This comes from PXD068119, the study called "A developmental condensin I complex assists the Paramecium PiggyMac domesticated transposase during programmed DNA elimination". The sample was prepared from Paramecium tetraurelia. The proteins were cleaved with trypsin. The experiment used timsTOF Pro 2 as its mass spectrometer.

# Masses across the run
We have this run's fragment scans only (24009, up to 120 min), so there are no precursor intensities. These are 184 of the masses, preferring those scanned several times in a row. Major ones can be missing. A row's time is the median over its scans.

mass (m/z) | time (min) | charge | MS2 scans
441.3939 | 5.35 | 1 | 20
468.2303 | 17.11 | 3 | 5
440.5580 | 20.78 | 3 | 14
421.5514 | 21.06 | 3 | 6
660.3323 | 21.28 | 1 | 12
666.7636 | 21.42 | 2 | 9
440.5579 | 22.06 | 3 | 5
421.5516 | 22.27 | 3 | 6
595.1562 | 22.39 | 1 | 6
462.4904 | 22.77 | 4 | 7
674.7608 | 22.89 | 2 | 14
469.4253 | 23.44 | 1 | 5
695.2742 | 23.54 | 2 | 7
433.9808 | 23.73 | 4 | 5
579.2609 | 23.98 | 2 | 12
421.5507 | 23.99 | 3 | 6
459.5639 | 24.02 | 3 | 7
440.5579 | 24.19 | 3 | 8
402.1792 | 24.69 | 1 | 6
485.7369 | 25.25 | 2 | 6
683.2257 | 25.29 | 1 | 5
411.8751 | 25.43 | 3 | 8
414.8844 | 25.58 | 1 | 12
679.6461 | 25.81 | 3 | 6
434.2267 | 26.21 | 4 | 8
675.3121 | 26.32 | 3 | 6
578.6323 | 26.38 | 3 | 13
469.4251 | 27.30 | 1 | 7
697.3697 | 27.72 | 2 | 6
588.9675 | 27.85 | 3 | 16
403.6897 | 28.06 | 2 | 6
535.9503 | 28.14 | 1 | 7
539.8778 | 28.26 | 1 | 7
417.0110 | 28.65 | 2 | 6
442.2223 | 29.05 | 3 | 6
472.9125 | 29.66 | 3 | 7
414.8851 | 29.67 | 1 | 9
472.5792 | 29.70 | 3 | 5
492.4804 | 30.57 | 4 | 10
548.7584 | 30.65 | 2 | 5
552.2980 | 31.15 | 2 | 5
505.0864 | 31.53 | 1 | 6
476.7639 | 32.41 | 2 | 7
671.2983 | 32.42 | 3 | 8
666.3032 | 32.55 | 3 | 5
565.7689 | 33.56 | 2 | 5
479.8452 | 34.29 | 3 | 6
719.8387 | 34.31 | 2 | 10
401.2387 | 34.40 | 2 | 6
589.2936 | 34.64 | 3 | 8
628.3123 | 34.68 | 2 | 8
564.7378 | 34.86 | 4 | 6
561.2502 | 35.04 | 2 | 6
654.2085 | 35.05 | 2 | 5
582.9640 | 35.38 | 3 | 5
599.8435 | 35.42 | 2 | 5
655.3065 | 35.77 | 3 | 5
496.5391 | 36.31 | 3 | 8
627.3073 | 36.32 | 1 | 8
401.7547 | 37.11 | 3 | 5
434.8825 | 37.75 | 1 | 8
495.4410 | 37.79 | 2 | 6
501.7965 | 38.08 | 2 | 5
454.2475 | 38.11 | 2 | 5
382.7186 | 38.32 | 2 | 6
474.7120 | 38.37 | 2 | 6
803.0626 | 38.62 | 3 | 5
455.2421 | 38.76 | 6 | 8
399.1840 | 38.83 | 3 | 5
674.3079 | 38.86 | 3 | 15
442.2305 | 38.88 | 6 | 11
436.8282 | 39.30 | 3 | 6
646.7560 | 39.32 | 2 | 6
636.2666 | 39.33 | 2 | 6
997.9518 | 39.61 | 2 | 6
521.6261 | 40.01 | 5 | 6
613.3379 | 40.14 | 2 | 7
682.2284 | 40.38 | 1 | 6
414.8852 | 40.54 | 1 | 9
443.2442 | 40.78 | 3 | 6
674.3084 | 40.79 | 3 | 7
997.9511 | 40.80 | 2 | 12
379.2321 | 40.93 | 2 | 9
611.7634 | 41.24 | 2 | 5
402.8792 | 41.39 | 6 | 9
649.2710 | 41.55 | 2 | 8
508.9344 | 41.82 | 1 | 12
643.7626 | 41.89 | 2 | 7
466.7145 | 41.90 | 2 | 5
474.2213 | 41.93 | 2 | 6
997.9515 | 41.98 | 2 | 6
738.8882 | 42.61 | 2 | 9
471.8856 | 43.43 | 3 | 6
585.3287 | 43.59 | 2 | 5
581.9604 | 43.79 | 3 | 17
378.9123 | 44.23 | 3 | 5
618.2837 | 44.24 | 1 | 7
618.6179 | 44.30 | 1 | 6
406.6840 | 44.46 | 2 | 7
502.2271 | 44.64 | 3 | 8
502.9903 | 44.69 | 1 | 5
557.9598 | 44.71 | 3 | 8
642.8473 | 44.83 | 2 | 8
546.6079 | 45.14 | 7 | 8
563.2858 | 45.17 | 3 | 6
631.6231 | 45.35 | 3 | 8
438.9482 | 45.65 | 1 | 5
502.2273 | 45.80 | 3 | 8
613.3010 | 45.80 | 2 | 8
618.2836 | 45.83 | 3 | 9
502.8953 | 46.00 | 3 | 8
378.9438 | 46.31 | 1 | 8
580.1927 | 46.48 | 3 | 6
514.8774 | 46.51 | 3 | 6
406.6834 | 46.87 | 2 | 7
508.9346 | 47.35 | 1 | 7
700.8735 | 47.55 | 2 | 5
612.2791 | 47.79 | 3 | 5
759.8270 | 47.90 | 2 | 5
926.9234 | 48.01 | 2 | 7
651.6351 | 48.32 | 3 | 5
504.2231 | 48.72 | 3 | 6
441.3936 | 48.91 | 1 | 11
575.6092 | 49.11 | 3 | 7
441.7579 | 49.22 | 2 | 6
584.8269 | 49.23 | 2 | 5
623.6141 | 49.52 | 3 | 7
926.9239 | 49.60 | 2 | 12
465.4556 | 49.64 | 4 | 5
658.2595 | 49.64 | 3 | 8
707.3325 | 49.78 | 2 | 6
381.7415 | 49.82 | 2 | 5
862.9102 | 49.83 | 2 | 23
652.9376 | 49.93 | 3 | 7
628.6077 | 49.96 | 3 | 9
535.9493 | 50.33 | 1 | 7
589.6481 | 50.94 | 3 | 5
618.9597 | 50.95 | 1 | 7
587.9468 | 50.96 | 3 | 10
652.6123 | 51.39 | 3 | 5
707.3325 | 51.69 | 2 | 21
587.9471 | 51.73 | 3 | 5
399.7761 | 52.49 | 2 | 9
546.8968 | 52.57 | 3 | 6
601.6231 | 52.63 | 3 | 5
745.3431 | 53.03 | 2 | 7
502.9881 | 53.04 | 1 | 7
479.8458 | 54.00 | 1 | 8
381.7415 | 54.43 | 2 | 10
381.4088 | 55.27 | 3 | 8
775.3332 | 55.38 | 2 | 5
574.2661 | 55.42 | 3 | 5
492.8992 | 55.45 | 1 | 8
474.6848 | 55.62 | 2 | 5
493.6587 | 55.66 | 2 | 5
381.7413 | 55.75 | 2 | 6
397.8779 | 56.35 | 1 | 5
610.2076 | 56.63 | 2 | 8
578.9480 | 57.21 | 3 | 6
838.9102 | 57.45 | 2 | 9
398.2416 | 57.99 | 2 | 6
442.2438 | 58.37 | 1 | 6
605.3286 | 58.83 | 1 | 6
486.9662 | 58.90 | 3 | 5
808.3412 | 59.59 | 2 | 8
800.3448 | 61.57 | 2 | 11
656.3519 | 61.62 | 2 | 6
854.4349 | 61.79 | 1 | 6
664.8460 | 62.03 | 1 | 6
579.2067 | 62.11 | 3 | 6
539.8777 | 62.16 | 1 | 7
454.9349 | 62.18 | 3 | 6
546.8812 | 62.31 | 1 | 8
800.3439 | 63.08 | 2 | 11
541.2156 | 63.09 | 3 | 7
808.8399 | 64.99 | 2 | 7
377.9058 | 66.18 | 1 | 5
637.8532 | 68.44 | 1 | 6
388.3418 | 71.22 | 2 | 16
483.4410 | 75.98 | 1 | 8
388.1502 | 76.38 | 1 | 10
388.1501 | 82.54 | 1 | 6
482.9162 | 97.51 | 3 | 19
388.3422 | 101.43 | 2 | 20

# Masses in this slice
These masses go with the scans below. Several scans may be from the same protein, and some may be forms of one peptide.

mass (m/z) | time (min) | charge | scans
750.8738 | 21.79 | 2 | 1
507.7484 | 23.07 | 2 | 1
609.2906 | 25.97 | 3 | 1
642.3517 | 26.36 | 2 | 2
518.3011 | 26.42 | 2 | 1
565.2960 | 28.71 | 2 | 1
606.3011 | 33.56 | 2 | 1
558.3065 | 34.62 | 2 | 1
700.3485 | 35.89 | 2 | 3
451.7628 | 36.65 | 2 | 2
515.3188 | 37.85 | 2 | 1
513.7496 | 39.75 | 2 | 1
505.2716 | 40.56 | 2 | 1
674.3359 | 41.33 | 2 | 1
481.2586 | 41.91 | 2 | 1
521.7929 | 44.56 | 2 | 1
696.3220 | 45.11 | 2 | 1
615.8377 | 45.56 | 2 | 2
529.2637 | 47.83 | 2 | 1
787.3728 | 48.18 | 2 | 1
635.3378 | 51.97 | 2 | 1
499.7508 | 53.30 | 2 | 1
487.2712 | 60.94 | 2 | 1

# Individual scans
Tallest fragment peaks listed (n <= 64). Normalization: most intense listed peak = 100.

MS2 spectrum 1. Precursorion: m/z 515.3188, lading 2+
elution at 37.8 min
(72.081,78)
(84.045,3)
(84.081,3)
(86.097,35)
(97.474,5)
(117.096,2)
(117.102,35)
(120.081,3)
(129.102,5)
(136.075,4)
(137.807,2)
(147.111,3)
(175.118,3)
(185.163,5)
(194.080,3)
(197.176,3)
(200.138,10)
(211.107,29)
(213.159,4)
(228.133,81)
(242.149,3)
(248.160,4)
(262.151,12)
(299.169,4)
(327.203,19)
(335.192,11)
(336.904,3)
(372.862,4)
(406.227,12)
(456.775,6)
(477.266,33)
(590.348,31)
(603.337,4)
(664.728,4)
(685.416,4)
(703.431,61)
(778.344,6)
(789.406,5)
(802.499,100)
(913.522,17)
Fragment annotation:
m/z 147.11: y1+ +K
m/z 248.16: y2+ +T
m/z 335.19: y3+ +S
m/z 406.23: y4+ +A
m/z 477.27: y5+ +A
m/z 590.35: y6+ +L
m/z 703.43: y7+ +L
m/z 802.50: y8+ +V
m/z 228.13: b2+ +VQ
m/z 327.20: b3+ +V
m/z 129.10: y1-H2O+
m/z 685.42: y7-H2O+
m/z 913.52: y9-NH3+
m/z 456.78: y9-H2O++
m/z 211.11: b2-NH3+
m/z 200.14: a2+
m/z 185.16: int. VL-CO
m/z 213.16: int. VL
m/z 72.08: imm(V)
m/z 84.05: imm(Q-NH3)
m/z 84.08: imm(K-NH3)
m/z 86.10: imm(L/I)
Sequence: VQVLLAASTK
Estimated probability: 0.99
Protein: Chromosome undetermined scaffold_52, whole genome shotgun sequence (KdC1, Q3SE02)

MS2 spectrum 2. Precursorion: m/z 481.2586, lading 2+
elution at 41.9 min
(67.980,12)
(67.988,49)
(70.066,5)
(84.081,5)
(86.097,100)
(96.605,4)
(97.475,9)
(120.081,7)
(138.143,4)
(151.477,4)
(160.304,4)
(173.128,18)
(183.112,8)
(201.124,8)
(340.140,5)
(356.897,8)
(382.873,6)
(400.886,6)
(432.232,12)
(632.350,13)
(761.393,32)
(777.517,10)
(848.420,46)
Fragment annotation:
m/z 432.23: y3+ +AWR
m/z 632.35: y5+ +SL
m/z 761.39: y6+ +E
m/z 848.42: y7+ +S
m/z 201.12: b2+ +IS
m/z 183.11: b2-H2O+
m/z 173.13: a2+
m/z 86.10: imm(L/I)
Sequence: ISESLAWR
Estimated probability: 0.85
Protein: PiggyBac transposable element-derived protein domain-containing protein (GSPATT00016532001, A0DFA2)

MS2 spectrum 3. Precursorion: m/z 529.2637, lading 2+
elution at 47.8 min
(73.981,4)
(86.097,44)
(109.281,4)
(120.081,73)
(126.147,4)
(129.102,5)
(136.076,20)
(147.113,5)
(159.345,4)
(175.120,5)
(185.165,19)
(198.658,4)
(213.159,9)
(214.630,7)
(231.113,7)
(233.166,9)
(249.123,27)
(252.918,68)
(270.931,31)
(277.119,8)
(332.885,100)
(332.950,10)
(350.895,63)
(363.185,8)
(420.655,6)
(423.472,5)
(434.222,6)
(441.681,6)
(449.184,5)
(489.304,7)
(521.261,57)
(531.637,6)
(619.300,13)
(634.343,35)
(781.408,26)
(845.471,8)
Fragment annotation:
m/z 147.11: y1+ +K
m/z 363.19: y3+ +SE
m/z 434.22: y4+ +A
m/z 521.26: y5+ +S
m/z 634.34: y6+ +L
m/z 781.41: y7+ +F
m/z 277.12: b2+ +EF
m/z 129.10: y1-H2O+
m/z 249.12: a2+
m/z 86.10: imm(L/I)
m/z 120.08: imm(F)
Sequence: EFFLSASEK
Estimated probability: 0.99
Protein: PiggyBac transposable element-derived protein domain-containing protein (GSPATT00016532001, A0DFA2)

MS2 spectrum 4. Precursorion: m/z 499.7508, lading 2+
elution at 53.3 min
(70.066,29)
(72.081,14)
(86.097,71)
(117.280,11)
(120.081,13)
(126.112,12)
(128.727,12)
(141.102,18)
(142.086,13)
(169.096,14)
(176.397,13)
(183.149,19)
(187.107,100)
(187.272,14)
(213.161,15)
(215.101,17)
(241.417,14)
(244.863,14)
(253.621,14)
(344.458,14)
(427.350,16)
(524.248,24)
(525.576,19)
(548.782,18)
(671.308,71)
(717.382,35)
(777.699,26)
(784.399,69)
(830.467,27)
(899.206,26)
Fragment annotation:
m/z 524.25: y4+
m/z 671.31: y5+ +F
m/z 784.40: y6+ +L
m/z 215.10: b2+ +DV
m/z 253.62: y4-H2O++
m/z 187.11: a2+
m/z 213.16: int. VL
m/z 72.08: imm(V)
m/z 86.10: imm(L/I)
m/z 120.08: imm(F)
Sequence: DVLFEGYR
Estimated probability: 0.90
Protein: PCI domain-containing protein (GSPATT00005499001, A0BUN6)

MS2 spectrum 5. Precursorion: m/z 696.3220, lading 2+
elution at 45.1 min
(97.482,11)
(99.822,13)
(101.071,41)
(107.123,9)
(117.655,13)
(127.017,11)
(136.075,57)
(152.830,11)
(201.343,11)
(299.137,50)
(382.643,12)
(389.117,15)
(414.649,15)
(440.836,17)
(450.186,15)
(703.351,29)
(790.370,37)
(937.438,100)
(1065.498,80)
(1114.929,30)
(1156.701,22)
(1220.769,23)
Fragment annotation:
m/z 703.35: y6+
m/z 790.37: y7+ +S
m/z 937.44: y8+ +F
m/z 1065.50: y9+ +Q
m/z 299.14: a2+
m/z 101.07: imm(Q)
m/z 136.08: imm(Y)
Sequence: YYQFSGPNPYR
Estimated probability: 0.90
Protein: Phospholipase B-like (GSPATT00020915001, A0DW45)

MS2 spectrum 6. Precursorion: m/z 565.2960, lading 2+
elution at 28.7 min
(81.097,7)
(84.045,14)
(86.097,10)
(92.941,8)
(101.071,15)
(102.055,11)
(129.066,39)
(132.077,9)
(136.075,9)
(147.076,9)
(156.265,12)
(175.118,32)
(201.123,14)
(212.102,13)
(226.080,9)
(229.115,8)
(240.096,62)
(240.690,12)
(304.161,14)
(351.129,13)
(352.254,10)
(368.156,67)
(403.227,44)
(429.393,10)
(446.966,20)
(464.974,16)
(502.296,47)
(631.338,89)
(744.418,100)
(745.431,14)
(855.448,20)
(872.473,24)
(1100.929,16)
Fragment annotation:
m/z 175.12: y1+ +R
m/z 304.16: y2+ +E
m/z 403.23: y3+ +V
m/z 502.30: y4+ +V
m/z 631.34: y5+ +E
m/z 744.42: y6+ +L
m/z 872.47: y7+ +Q
m/z 855.45: y7-NH3+
m/z 240.10: b2-H2O+
m/z 368.16: b3-H2O+
m/z 102.06: a1+
m/z 201.12: int. EV-CO
m/z 229.12: int. EV
m/z 84.05: imm(E-H2O)
m/z 86.10: imm(L/I)
m/z 101.07: imm(Q)
Sequence: EQQLEVVER
Estimated probability: 0.99
Protein: Trichocyst matrix protein T4-A (T4A, Q27182) (or a close relative)

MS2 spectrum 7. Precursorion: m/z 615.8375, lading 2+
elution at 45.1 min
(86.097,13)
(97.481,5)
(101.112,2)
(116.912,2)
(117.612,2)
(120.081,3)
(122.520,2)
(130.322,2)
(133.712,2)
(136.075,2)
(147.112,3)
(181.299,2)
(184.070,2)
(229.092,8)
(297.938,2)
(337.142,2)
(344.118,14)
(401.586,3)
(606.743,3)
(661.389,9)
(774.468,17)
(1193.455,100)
Fragment annotation:
m/z 147.11: y1+ +K
m/z 661.39: y7+
m/z 774.47: y8+ +I
m/z 229.09: b2+ +NN
m/z 344.12: b3+ +D
m/z 86.10: imm(L/I)
Sequence: NNDIISGSIAVK
Estimated probability: 0.90
Protein: Protein arginine N-methyltransferase domain-containing protein (GSPATT00025365001, A0EBG4)

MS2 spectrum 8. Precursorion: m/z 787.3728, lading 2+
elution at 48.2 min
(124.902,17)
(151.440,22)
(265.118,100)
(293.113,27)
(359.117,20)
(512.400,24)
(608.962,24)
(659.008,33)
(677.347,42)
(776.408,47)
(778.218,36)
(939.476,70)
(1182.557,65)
Fragment annotation:
m/z 677.35: y6+
m/z 776.41: y7+ +V
m/z 939.48: y8+ +Y
m/z 1182.56: y10+ +DQ
m/z 293.11: b2+ +EY
m/z 265.12: a2+
Sequence: EYVDQYVLNSESK
Estimated probability: 0.90
Protein: RAP domain-containing protein (GSPATT00013473001, A0D4Q9)

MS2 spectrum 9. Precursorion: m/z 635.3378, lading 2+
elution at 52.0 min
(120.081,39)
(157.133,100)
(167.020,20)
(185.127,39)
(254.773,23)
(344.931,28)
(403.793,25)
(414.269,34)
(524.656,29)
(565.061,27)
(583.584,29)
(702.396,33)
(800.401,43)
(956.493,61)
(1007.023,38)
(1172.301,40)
Fragment annotation:
m/z 414.27: y4+
m/z 800.40: y8+
m/z 956.49: y10+ +GV
m/z 185.13: b2+ +AL
m/z 157.13: a2+
Sequence: ALEGVDVGDIGPK
Estimated probability: 0.90
Protein: Acyl-coenzyme A oxidase (GSPATT00034456001, A0C2G1)

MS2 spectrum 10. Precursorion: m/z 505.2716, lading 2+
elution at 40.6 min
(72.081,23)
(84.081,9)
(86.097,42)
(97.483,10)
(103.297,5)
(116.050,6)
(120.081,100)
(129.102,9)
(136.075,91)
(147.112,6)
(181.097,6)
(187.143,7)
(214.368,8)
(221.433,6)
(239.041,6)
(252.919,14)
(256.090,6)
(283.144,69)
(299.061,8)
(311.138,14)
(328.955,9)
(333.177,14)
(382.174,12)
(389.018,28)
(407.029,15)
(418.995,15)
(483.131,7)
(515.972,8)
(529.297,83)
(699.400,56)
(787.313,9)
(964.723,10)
Fragment annotation:
m/z 147.11: y1+ +K
m/z 333.18: y3+ +GE
m/z 529.30: y5+ +PV
m/z 699.40: y7+ +AV
m/z 311.14: b2+ +FY
m/z 382.17: b3+ +A
m/z 129.10: y1-H2O+
m/z 283.14: a2+
m/z 72.08: imm(V)
m/z 84.08: imm(K-NH3)
m/z 120.08: imm(F)
m/z 136.08: imm(Y)
Sequence: FYAVPVGEK
Estimated probability: 0.95
Protein: AMP-dependent synthetase/ligase domain-containing protein (GSPATT00005296001, A0BPS9)

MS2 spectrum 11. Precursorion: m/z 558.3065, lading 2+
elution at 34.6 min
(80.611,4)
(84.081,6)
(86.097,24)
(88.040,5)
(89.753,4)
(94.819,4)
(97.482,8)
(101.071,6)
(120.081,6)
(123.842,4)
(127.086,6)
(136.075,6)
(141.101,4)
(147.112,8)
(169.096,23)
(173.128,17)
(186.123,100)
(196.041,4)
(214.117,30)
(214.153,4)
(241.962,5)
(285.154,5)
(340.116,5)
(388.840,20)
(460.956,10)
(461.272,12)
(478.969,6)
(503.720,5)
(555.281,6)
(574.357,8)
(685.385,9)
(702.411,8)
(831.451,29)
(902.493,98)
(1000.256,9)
Fragment annotation:
m/z 147.11: y1+ +K
m/z 461.27: y5+
m/z 574.36: y6+ +L
m/z 702.41: y7+ +Q
m/z 831.45: y8+ +E
m/z 902.49: y9+ +A
m/z 214.12: b2+ +NV
m/z 285.15: b3+ +A
m/z 685.39: y7-NH3+
m/z 186.12: a2+
m/z 84.08: imm(K-NH3)
m/z 86.10: imm(L/I)
m/z 101.07: imm(Q)
Sequence: NVAEQLGSGIK
Estimated probability: 0.99
Protein: AMP-dependent synthetase/ligase domain-containing protein (GSPATT00005296001, A0BPS9)

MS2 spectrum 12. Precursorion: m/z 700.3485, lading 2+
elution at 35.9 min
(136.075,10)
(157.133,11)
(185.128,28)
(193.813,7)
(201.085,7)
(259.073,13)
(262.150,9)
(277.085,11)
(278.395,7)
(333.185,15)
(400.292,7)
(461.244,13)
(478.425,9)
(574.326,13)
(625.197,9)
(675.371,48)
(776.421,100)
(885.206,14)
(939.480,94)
Fragment annotation:
m/z 262.15: y2+ +SR
m/z 333.19: y3+ +A
m/z 461.24: y4+ +Q
m/z 574.33: y5+ +L
m/z 675.37: y6+ +T
m/z 776.42: y7+ +T
m/z 939.48: y8+ +Y
m/z 185.13: b2+ +LA
m/z 157.13: a2+
m/z 201.09: int. AE
m/z 259.07: int. EM[Oxidation]-H2O
m/z 277.09: int. EM[Oxidation]
m/z 136.08: imm(Y)
Sequence: LAEM[Oxidation]YTTLQASR
Estimated probability: 0.99
Protein: Isovaleryl-CoA dehydrogenase, mitochondrial (GSPATT00014131001, A0D7Z7)

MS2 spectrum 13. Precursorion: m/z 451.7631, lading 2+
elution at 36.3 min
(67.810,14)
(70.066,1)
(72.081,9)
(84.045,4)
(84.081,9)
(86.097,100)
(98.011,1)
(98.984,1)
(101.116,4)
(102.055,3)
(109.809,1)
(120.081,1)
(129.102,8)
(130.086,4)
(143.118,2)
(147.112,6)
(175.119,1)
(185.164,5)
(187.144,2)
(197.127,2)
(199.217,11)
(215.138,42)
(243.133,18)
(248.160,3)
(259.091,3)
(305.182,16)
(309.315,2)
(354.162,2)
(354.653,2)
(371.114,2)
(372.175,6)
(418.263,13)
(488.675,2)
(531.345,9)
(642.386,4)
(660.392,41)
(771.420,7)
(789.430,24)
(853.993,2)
Fragment annotation:
m/z 147.11: y1+ +K
m/z 248.16: y2+ +T
m/z 305.18: y3+ +G
m/z 418.26: y4+ +L
m/z 531.35: y5+ +L
m/z 660.39: y6+ +E
m/z 789.43: y7+ +E
m/z 243.13: b2+ +LE
m/z 372.18: b3+ +E
m/z 129.10: y1-H2O+
m/z 130.09: y1-NH3+
m/z 642.39: y6-H2O+
m/z 771.42: y7-H2O+
m/z 354.16: b3-H2O+
m/z 215.14: a2+
m/z 259.09: int. EE
m/z 84.05: imm(E-H2O)
m/z 84.08: imm(K-NH3)
m/z 86.10: imm(L/I)
m/z 102.06: imm(E)
Sequence: LEELLGTK
Estimated probability: 0.99
Protein: Phosphoglycerate kinase (GSPATT00021618001, Q3SEA0)

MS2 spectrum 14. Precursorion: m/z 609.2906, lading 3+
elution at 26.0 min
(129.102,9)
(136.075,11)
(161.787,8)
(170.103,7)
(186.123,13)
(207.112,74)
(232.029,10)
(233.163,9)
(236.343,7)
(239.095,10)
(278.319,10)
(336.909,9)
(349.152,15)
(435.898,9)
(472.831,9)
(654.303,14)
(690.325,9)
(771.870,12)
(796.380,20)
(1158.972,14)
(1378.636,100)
Fragment annotation:
m/z 654.30: y12++
m/z 1378.64: y13+ +A
m/z 796.38: y15++ +NV
m/z 349.15: b3+ +SFN
m/z 207.11: a2+
m/z 136.08: imm(Y)
Sequence: SFNVAGDRPGQQSSGYR
Estimated probability: 0.85
Protein: Aldehyde dehydrogenase domain-containing protein (GSPATT00012906001, A0D304)

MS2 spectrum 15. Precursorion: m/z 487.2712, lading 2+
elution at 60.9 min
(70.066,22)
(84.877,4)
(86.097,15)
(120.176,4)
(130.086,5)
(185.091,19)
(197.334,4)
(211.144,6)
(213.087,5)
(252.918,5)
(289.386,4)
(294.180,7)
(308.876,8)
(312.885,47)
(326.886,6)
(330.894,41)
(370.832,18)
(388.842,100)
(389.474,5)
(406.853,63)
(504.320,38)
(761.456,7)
Fragment annotation:
m/z 294.18: y2+ +FK
m/z 504.32: y4+ +PL
m/z 761.46: y7+ +SGI
m/z 213.09: b2+ +DP
m/z 130.09: y1-NH3+
m/z 185.09: a2+
m/z 70.07: imm(P)
m/z 86.10: imm(L/I)
Sequence: DPSGIPLFK
Estimated probability: 0.90
Protein: RAP domain-containing protein (GSPATT00013473001, A0D4Q9)

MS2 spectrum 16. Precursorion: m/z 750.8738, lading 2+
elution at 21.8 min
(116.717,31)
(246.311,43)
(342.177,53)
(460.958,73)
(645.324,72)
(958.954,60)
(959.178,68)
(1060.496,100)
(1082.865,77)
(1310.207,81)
Fragment annotation:
m/z 645.32: y6+
m/z 1060.50: y11+
m/z 342.18: b3+ +NVQ
Sequence: NVQVAADSAPGSQTR
Estimated probability: 0.60
Protein: K Homology domain-containing protein (GSPATT00009834001, A0CRV2), if the peptide is right

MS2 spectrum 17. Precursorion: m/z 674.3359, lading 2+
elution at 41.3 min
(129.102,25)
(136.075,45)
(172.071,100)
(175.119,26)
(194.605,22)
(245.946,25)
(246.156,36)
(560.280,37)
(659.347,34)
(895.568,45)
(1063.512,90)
Fragment annotation:
m/z 175.12: y1+ +R
m/z 246.16: y2+ +A
m/z 1063.51: y9+
m/z 172.07: b2+ +GN
Sequence: GNLGEFQQEVAR
Estimated probability: 0.90
Protein: PCI domain-containing protein (GSPATT00005499001, A0BUN6)

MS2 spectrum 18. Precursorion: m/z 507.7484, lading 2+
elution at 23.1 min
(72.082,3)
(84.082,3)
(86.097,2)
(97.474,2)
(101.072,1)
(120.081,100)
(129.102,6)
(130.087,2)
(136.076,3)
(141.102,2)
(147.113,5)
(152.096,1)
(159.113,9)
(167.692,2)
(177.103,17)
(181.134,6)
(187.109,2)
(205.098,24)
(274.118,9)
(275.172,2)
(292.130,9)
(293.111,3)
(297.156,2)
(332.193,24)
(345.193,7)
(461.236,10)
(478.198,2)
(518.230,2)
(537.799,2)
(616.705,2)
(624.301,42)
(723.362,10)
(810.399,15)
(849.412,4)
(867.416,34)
Fragment annotation:
m/z 147.11: y1+ +K
m/z 275.17: y2+ +Q
m/z 332.19: y3+ +G
m/z 461.24: y4+ +E
m/z 624.30: y5+ +Y
m/z 723.36: y6+ +V
m/z 810.40: y7+ +S
m/z 867.42: y8+ +G
m/z 205.10: b2+ +FG
m/z 292.13: b3+ +S
m/z 129.10: y1-H2O+
m/z 130.09: y1-NH3+
m/z 849.41: y8-H2O+
m/z 274.12: b3-H2O+
m/z 177.10: a2+
m/z 159.11: int. SV-CO
m/z 187.11: int. SV
m/z 293.11: int. YE
m/z 72.08: imm(V)
m/z 84.08: imm(K-NH3)
m/z 101.07: imm(Q)
m/z 120.08: imm(F)
m/z 136.08: imm(Y)
Sequence: FGSVYEGQK
Estimated probability: 0.99
Protein: Chromosome undetermined scaffold_52, whole genome shotgun sequence (KdC1, Q3SE02)

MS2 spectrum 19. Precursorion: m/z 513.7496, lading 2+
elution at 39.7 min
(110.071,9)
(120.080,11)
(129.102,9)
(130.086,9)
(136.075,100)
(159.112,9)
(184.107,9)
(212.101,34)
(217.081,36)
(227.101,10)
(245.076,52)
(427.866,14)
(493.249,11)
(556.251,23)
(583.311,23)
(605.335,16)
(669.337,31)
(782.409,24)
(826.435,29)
Fragment annotation:
m/z 556.25: y4+
m/z 669.34: y5+ +L
m/z 782.41: y6+ +L
m/z 245.08: b2+ +DE
m/z 217.08: a2+
m/z 136.08: imm(Y)
Sequence: DELLYM[Oxidation]AR
Estimated probability: 0.90
Protein: a variant or close relative of Chromosome undetermined scaffold_26, whole genome shotgun sequence (GSPATT00003902001, A0CS65)

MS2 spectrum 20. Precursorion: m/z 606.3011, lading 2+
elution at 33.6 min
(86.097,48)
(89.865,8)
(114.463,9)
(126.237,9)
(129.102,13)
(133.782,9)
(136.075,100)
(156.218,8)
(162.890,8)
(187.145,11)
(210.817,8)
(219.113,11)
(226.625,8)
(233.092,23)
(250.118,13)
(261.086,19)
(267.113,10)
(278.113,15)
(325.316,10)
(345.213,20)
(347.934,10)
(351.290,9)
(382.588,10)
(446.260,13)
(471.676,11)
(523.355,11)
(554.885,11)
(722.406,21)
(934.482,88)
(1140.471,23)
Fragment annotation:
m/z 345.21: y3+ +PTK
m/z 446.26: y4+ +T
m/z 722.41: y6+ +YI
m/z 934.48: y8+ +PD
m/z 278.11: b2+ +YN
m/z 129.10: y1-H2O+
m/z 261.09: b2-NH3+
m/z 250.12: a2+
m/z 86.10: imm(L/I)
m/z 136.08: imm(Y)
Sequence: YNPDYITPTK
Estimated probability: 0.45
Other contenders: YNPDYLTPTK (0.45)
The sequence fits with Ile and with Leu.
Protein: Uncharacterized protein (GSPATT00016816001, A0DHB2)

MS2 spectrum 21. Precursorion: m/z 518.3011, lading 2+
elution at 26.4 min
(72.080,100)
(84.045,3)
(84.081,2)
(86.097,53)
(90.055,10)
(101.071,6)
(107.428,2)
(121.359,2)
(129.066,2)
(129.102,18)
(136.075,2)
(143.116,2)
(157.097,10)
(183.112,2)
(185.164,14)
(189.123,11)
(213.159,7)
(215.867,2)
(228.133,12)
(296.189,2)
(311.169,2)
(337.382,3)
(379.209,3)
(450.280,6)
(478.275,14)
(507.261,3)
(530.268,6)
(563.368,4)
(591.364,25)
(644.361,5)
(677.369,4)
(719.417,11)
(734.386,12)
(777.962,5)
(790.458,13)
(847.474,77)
Fragment annotation:
m/z 90.06: y1+ +A
m/z 189.12: y2+ +V
m/z 213.16: b2+ +IV
m/z 478.28: b4+ +QH
m/z 591.36: b5+ +L
m/z 719.42: b6+ +Q
m/z 790.46: b7+ +A
m/z 847.47: b8+ +G
m/z 228.13: y3-H2O+
m/z 185.16: a2+
m/z 450.28: a4+
m/z 563.37: a5+
m/z 129.07: int. AG
m/z 129.10: int. GV-CO
m/z 157.10: int. GV
m/z 379.21: int. QHL
m/z 72.08: imm(V)
m/z 84.05: imm(Q-NH3)
m/z 86.10: imm(L/I)
m/z 101.07: imm(Q)
Sequence: IVQHLQAGVA
Estimated probability: 0.99
Protein: Trichocyst matrix protein T4-A (T4A, Q27182) (or a close relative)

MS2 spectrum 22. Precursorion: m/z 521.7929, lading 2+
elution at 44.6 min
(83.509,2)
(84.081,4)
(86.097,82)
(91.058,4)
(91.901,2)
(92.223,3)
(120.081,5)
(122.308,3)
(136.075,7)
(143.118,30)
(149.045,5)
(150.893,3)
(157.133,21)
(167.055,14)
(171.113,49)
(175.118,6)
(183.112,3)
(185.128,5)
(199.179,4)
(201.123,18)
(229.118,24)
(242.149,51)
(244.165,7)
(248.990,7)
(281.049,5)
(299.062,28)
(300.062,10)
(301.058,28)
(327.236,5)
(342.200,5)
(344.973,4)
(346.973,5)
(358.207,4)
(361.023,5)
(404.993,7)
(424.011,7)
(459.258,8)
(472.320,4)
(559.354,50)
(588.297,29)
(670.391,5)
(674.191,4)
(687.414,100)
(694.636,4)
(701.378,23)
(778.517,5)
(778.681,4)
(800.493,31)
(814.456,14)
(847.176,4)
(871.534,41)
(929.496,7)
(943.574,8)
Fragment annotation:
m/z 244.17: y2+ +PK
m/z 358.21: y3+ +N
m/z 459.26: y4+ +T
m/z 588.30: y5+ +E
m/z 701.38: y6+ +L
m/z 814.46: y7+ +L
m/z 929.50: y8+ +D
m/z 229.12: b2+ +LD
m/z 342.20: b3+ +L
m/z 201.12: a2+
m/z 84.08: imm(K-NH3)
m/z 86.10: imm(L/I)
Sequence: LDLLETNPK
Estimated probability: 0.99
Protein: Phospholipase B-like (GSPATT00020915001, A0DW45)

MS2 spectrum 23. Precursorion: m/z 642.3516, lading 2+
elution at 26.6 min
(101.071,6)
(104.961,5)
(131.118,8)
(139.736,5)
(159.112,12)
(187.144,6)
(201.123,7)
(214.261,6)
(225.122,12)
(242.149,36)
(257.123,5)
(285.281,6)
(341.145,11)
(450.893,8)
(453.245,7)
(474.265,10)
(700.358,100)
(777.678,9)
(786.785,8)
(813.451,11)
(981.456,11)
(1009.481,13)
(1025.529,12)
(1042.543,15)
Fragment annotation:
m/z 474.27: y4+
m/z 700.36: y6+ +PQ[Deamidated]
m/z 813.45: y7+ +L
m/z 1042.54: y9+ +QT
m/z 242.15: b2+ +IQ
m/z 1025.53: y9-NH3+
m/z 225.12: b2-NH3+
m/z 453.25: b4-H2O+
m/z 257.12: int. QQ
m/z 341.15: int. PQ[Deamidated]N
m/z 101.07: imm(Q)
Sequence: IQQTLPQ[Deamidated]NVNK
Estimated probability: 0.75
Other contenders: IQQTLPQN[Deamidated]VNK (0.10); IQQTLPQNVN[Deamidated]K (0.05)
These differ only in where the modification sits.
Protein: Ribosomal protein L38e (GSPATT00031442001, A0BRP4)

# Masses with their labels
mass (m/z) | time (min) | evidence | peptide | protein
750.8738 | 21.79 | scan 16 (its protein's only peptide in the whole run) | NVQVAADSAPGSQTR (uncertain) | K Homology domain-containing protein (A0CRV2), if the peptide is right (rests on one peptide)
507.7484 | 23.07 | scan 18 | FGSVYEGQK | KdC1
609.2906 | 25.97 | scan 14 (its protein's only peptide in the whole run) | SFNVAGDRPGQQSSGYR | Aldehyde dehydrogenase domain-containing protein (A0D304) (rests on one peptide)
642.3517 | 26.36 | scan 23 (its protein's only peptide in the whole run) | IQQTLPQ[Deamidated]NVNK (site uncertain) | Ribosomal protein L38e (A0BRP4) (rests on one peptide)
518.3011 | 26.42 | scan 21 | IVQHLQAGVA | T4A (or a close relative)
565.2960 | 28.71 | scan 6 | EQQLEVVER | T4A (or a close relative)
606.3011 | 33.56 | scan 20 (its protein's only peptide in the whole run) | YNPDYITPTK (I or L uncertain) | Uncharacterized protein (A0DHB2) (rests on one peptide)
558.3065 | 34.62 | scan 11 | NVAEQLGSGIK | AMP-dependent synthetase/ligase domain-containing protein (A0BPS9)
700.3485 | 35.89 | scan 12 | LAEM[Oxidation]YTTLQASR | Isovaleryl-CoA dehydrogenase, mitochondrial (A0D7Z7)
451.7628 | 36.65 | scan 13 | LEELLGTK | Phosphoglycerate kinase (Q3SEA0)
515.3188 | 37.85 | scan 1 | VQVLLAASTK | KdC1
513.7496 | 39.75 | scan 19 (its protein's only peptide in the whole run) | DELLYM[Oxidation]AR | a variant or close relative of Chromosome undetermined scaffold_26, whole genome shotgun sequence (A0CS65) (rests on one peptide)
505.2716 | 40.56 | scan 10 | FYAVPVGEK | AMP-dependent synthetase/ligase domain-containing protein (A0BPS9)
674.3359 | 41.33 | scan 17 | GNLGEFQQEVAR | PCI domain-containing protein (A0BUN6)
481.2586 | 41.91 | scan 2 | ISESLAWR | PiggyBac transposable element-derived protein domain-containing protein (A0DFA2)
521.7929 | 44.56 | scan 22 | LDLLETNPK | Phospholipase B-like (A0DW45)
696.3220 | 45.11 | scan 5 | YYQFSGPNPYR | Phospholipase B-like (A0DW45)
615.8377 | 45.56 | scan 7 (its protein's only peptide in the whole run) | NNDIISGSIAVK | Protein arginine N-methyltransferase domain-containing protein (A0EBG4) (rests on one peptide)
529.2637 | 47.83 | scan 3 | EFFLSASEK | PiggyBac transposable element-derived protein domain-containing protein (A0DFA2)
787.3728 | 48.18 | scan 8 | EYVDQYVLNSESK | RAP domain-containing protein (A0D4Q9)
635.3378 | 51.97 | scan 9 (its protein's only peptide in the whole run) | ALEGVDVGDIGPK | Acyl-coenzyme A oxidase (A0C2G1) (rests on one peptide)
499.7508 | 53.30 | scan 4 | DVLFEGYR | PCI domain-containing protein (A0BUN6)
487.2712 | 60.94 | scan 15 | DPSGIPLFK | RAP domain-containing protein (A0D4Q9)

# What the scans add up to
- Scans 1 and 18: 2 peptides of Chromosome undetermined scaffold_52, whole genome shotgun sequence (KdC1, Q3SE02). These scans cover residues 119-127 and 234-243 of its 305 residues.
- Scans 2 and 3: 2 peptides of PiggyBac transposable element-derived protein domain-containing protein (GSPATT00016532001, A0DFA2). These scans cover residues 51-59 and 184-191 of its 248 residues.
- Scans 4 and 17: 2 peptides of PCI domain-containing protein (GSPATT00005499001, A0BUN6). These scans cover residues 188-195 and 329-340 of its 484 residues.
- Scans 5 and 22: 2 peptides of Phospholipase B-like (GSPATT00020915001, A0DW45). These scans cover residues 305-315 and 521-529 of its 593 residues.
- Scans 6 and 21: 2 peptides of Trichocyst matrix protein T4-A (T4A, Q27182). These scans cover residues 174-183 and 332-340 of its 363 residues. Each could also come from a close relative.
- Scans 8 and 15: 2 peptides of RAP domain-containing protein (GSPATT00013473001, A0D4Q9). These scans cover residues 377-389 and 527-535 of its 1082 residues.
- Scans 10 and 11: 2 peptides of AMP-dependent synthetase/ligase domain-containing protein (GSPATT00005296001, A0BPS9). These scans cover residues 8-16 and 83-93 of its 661 residues.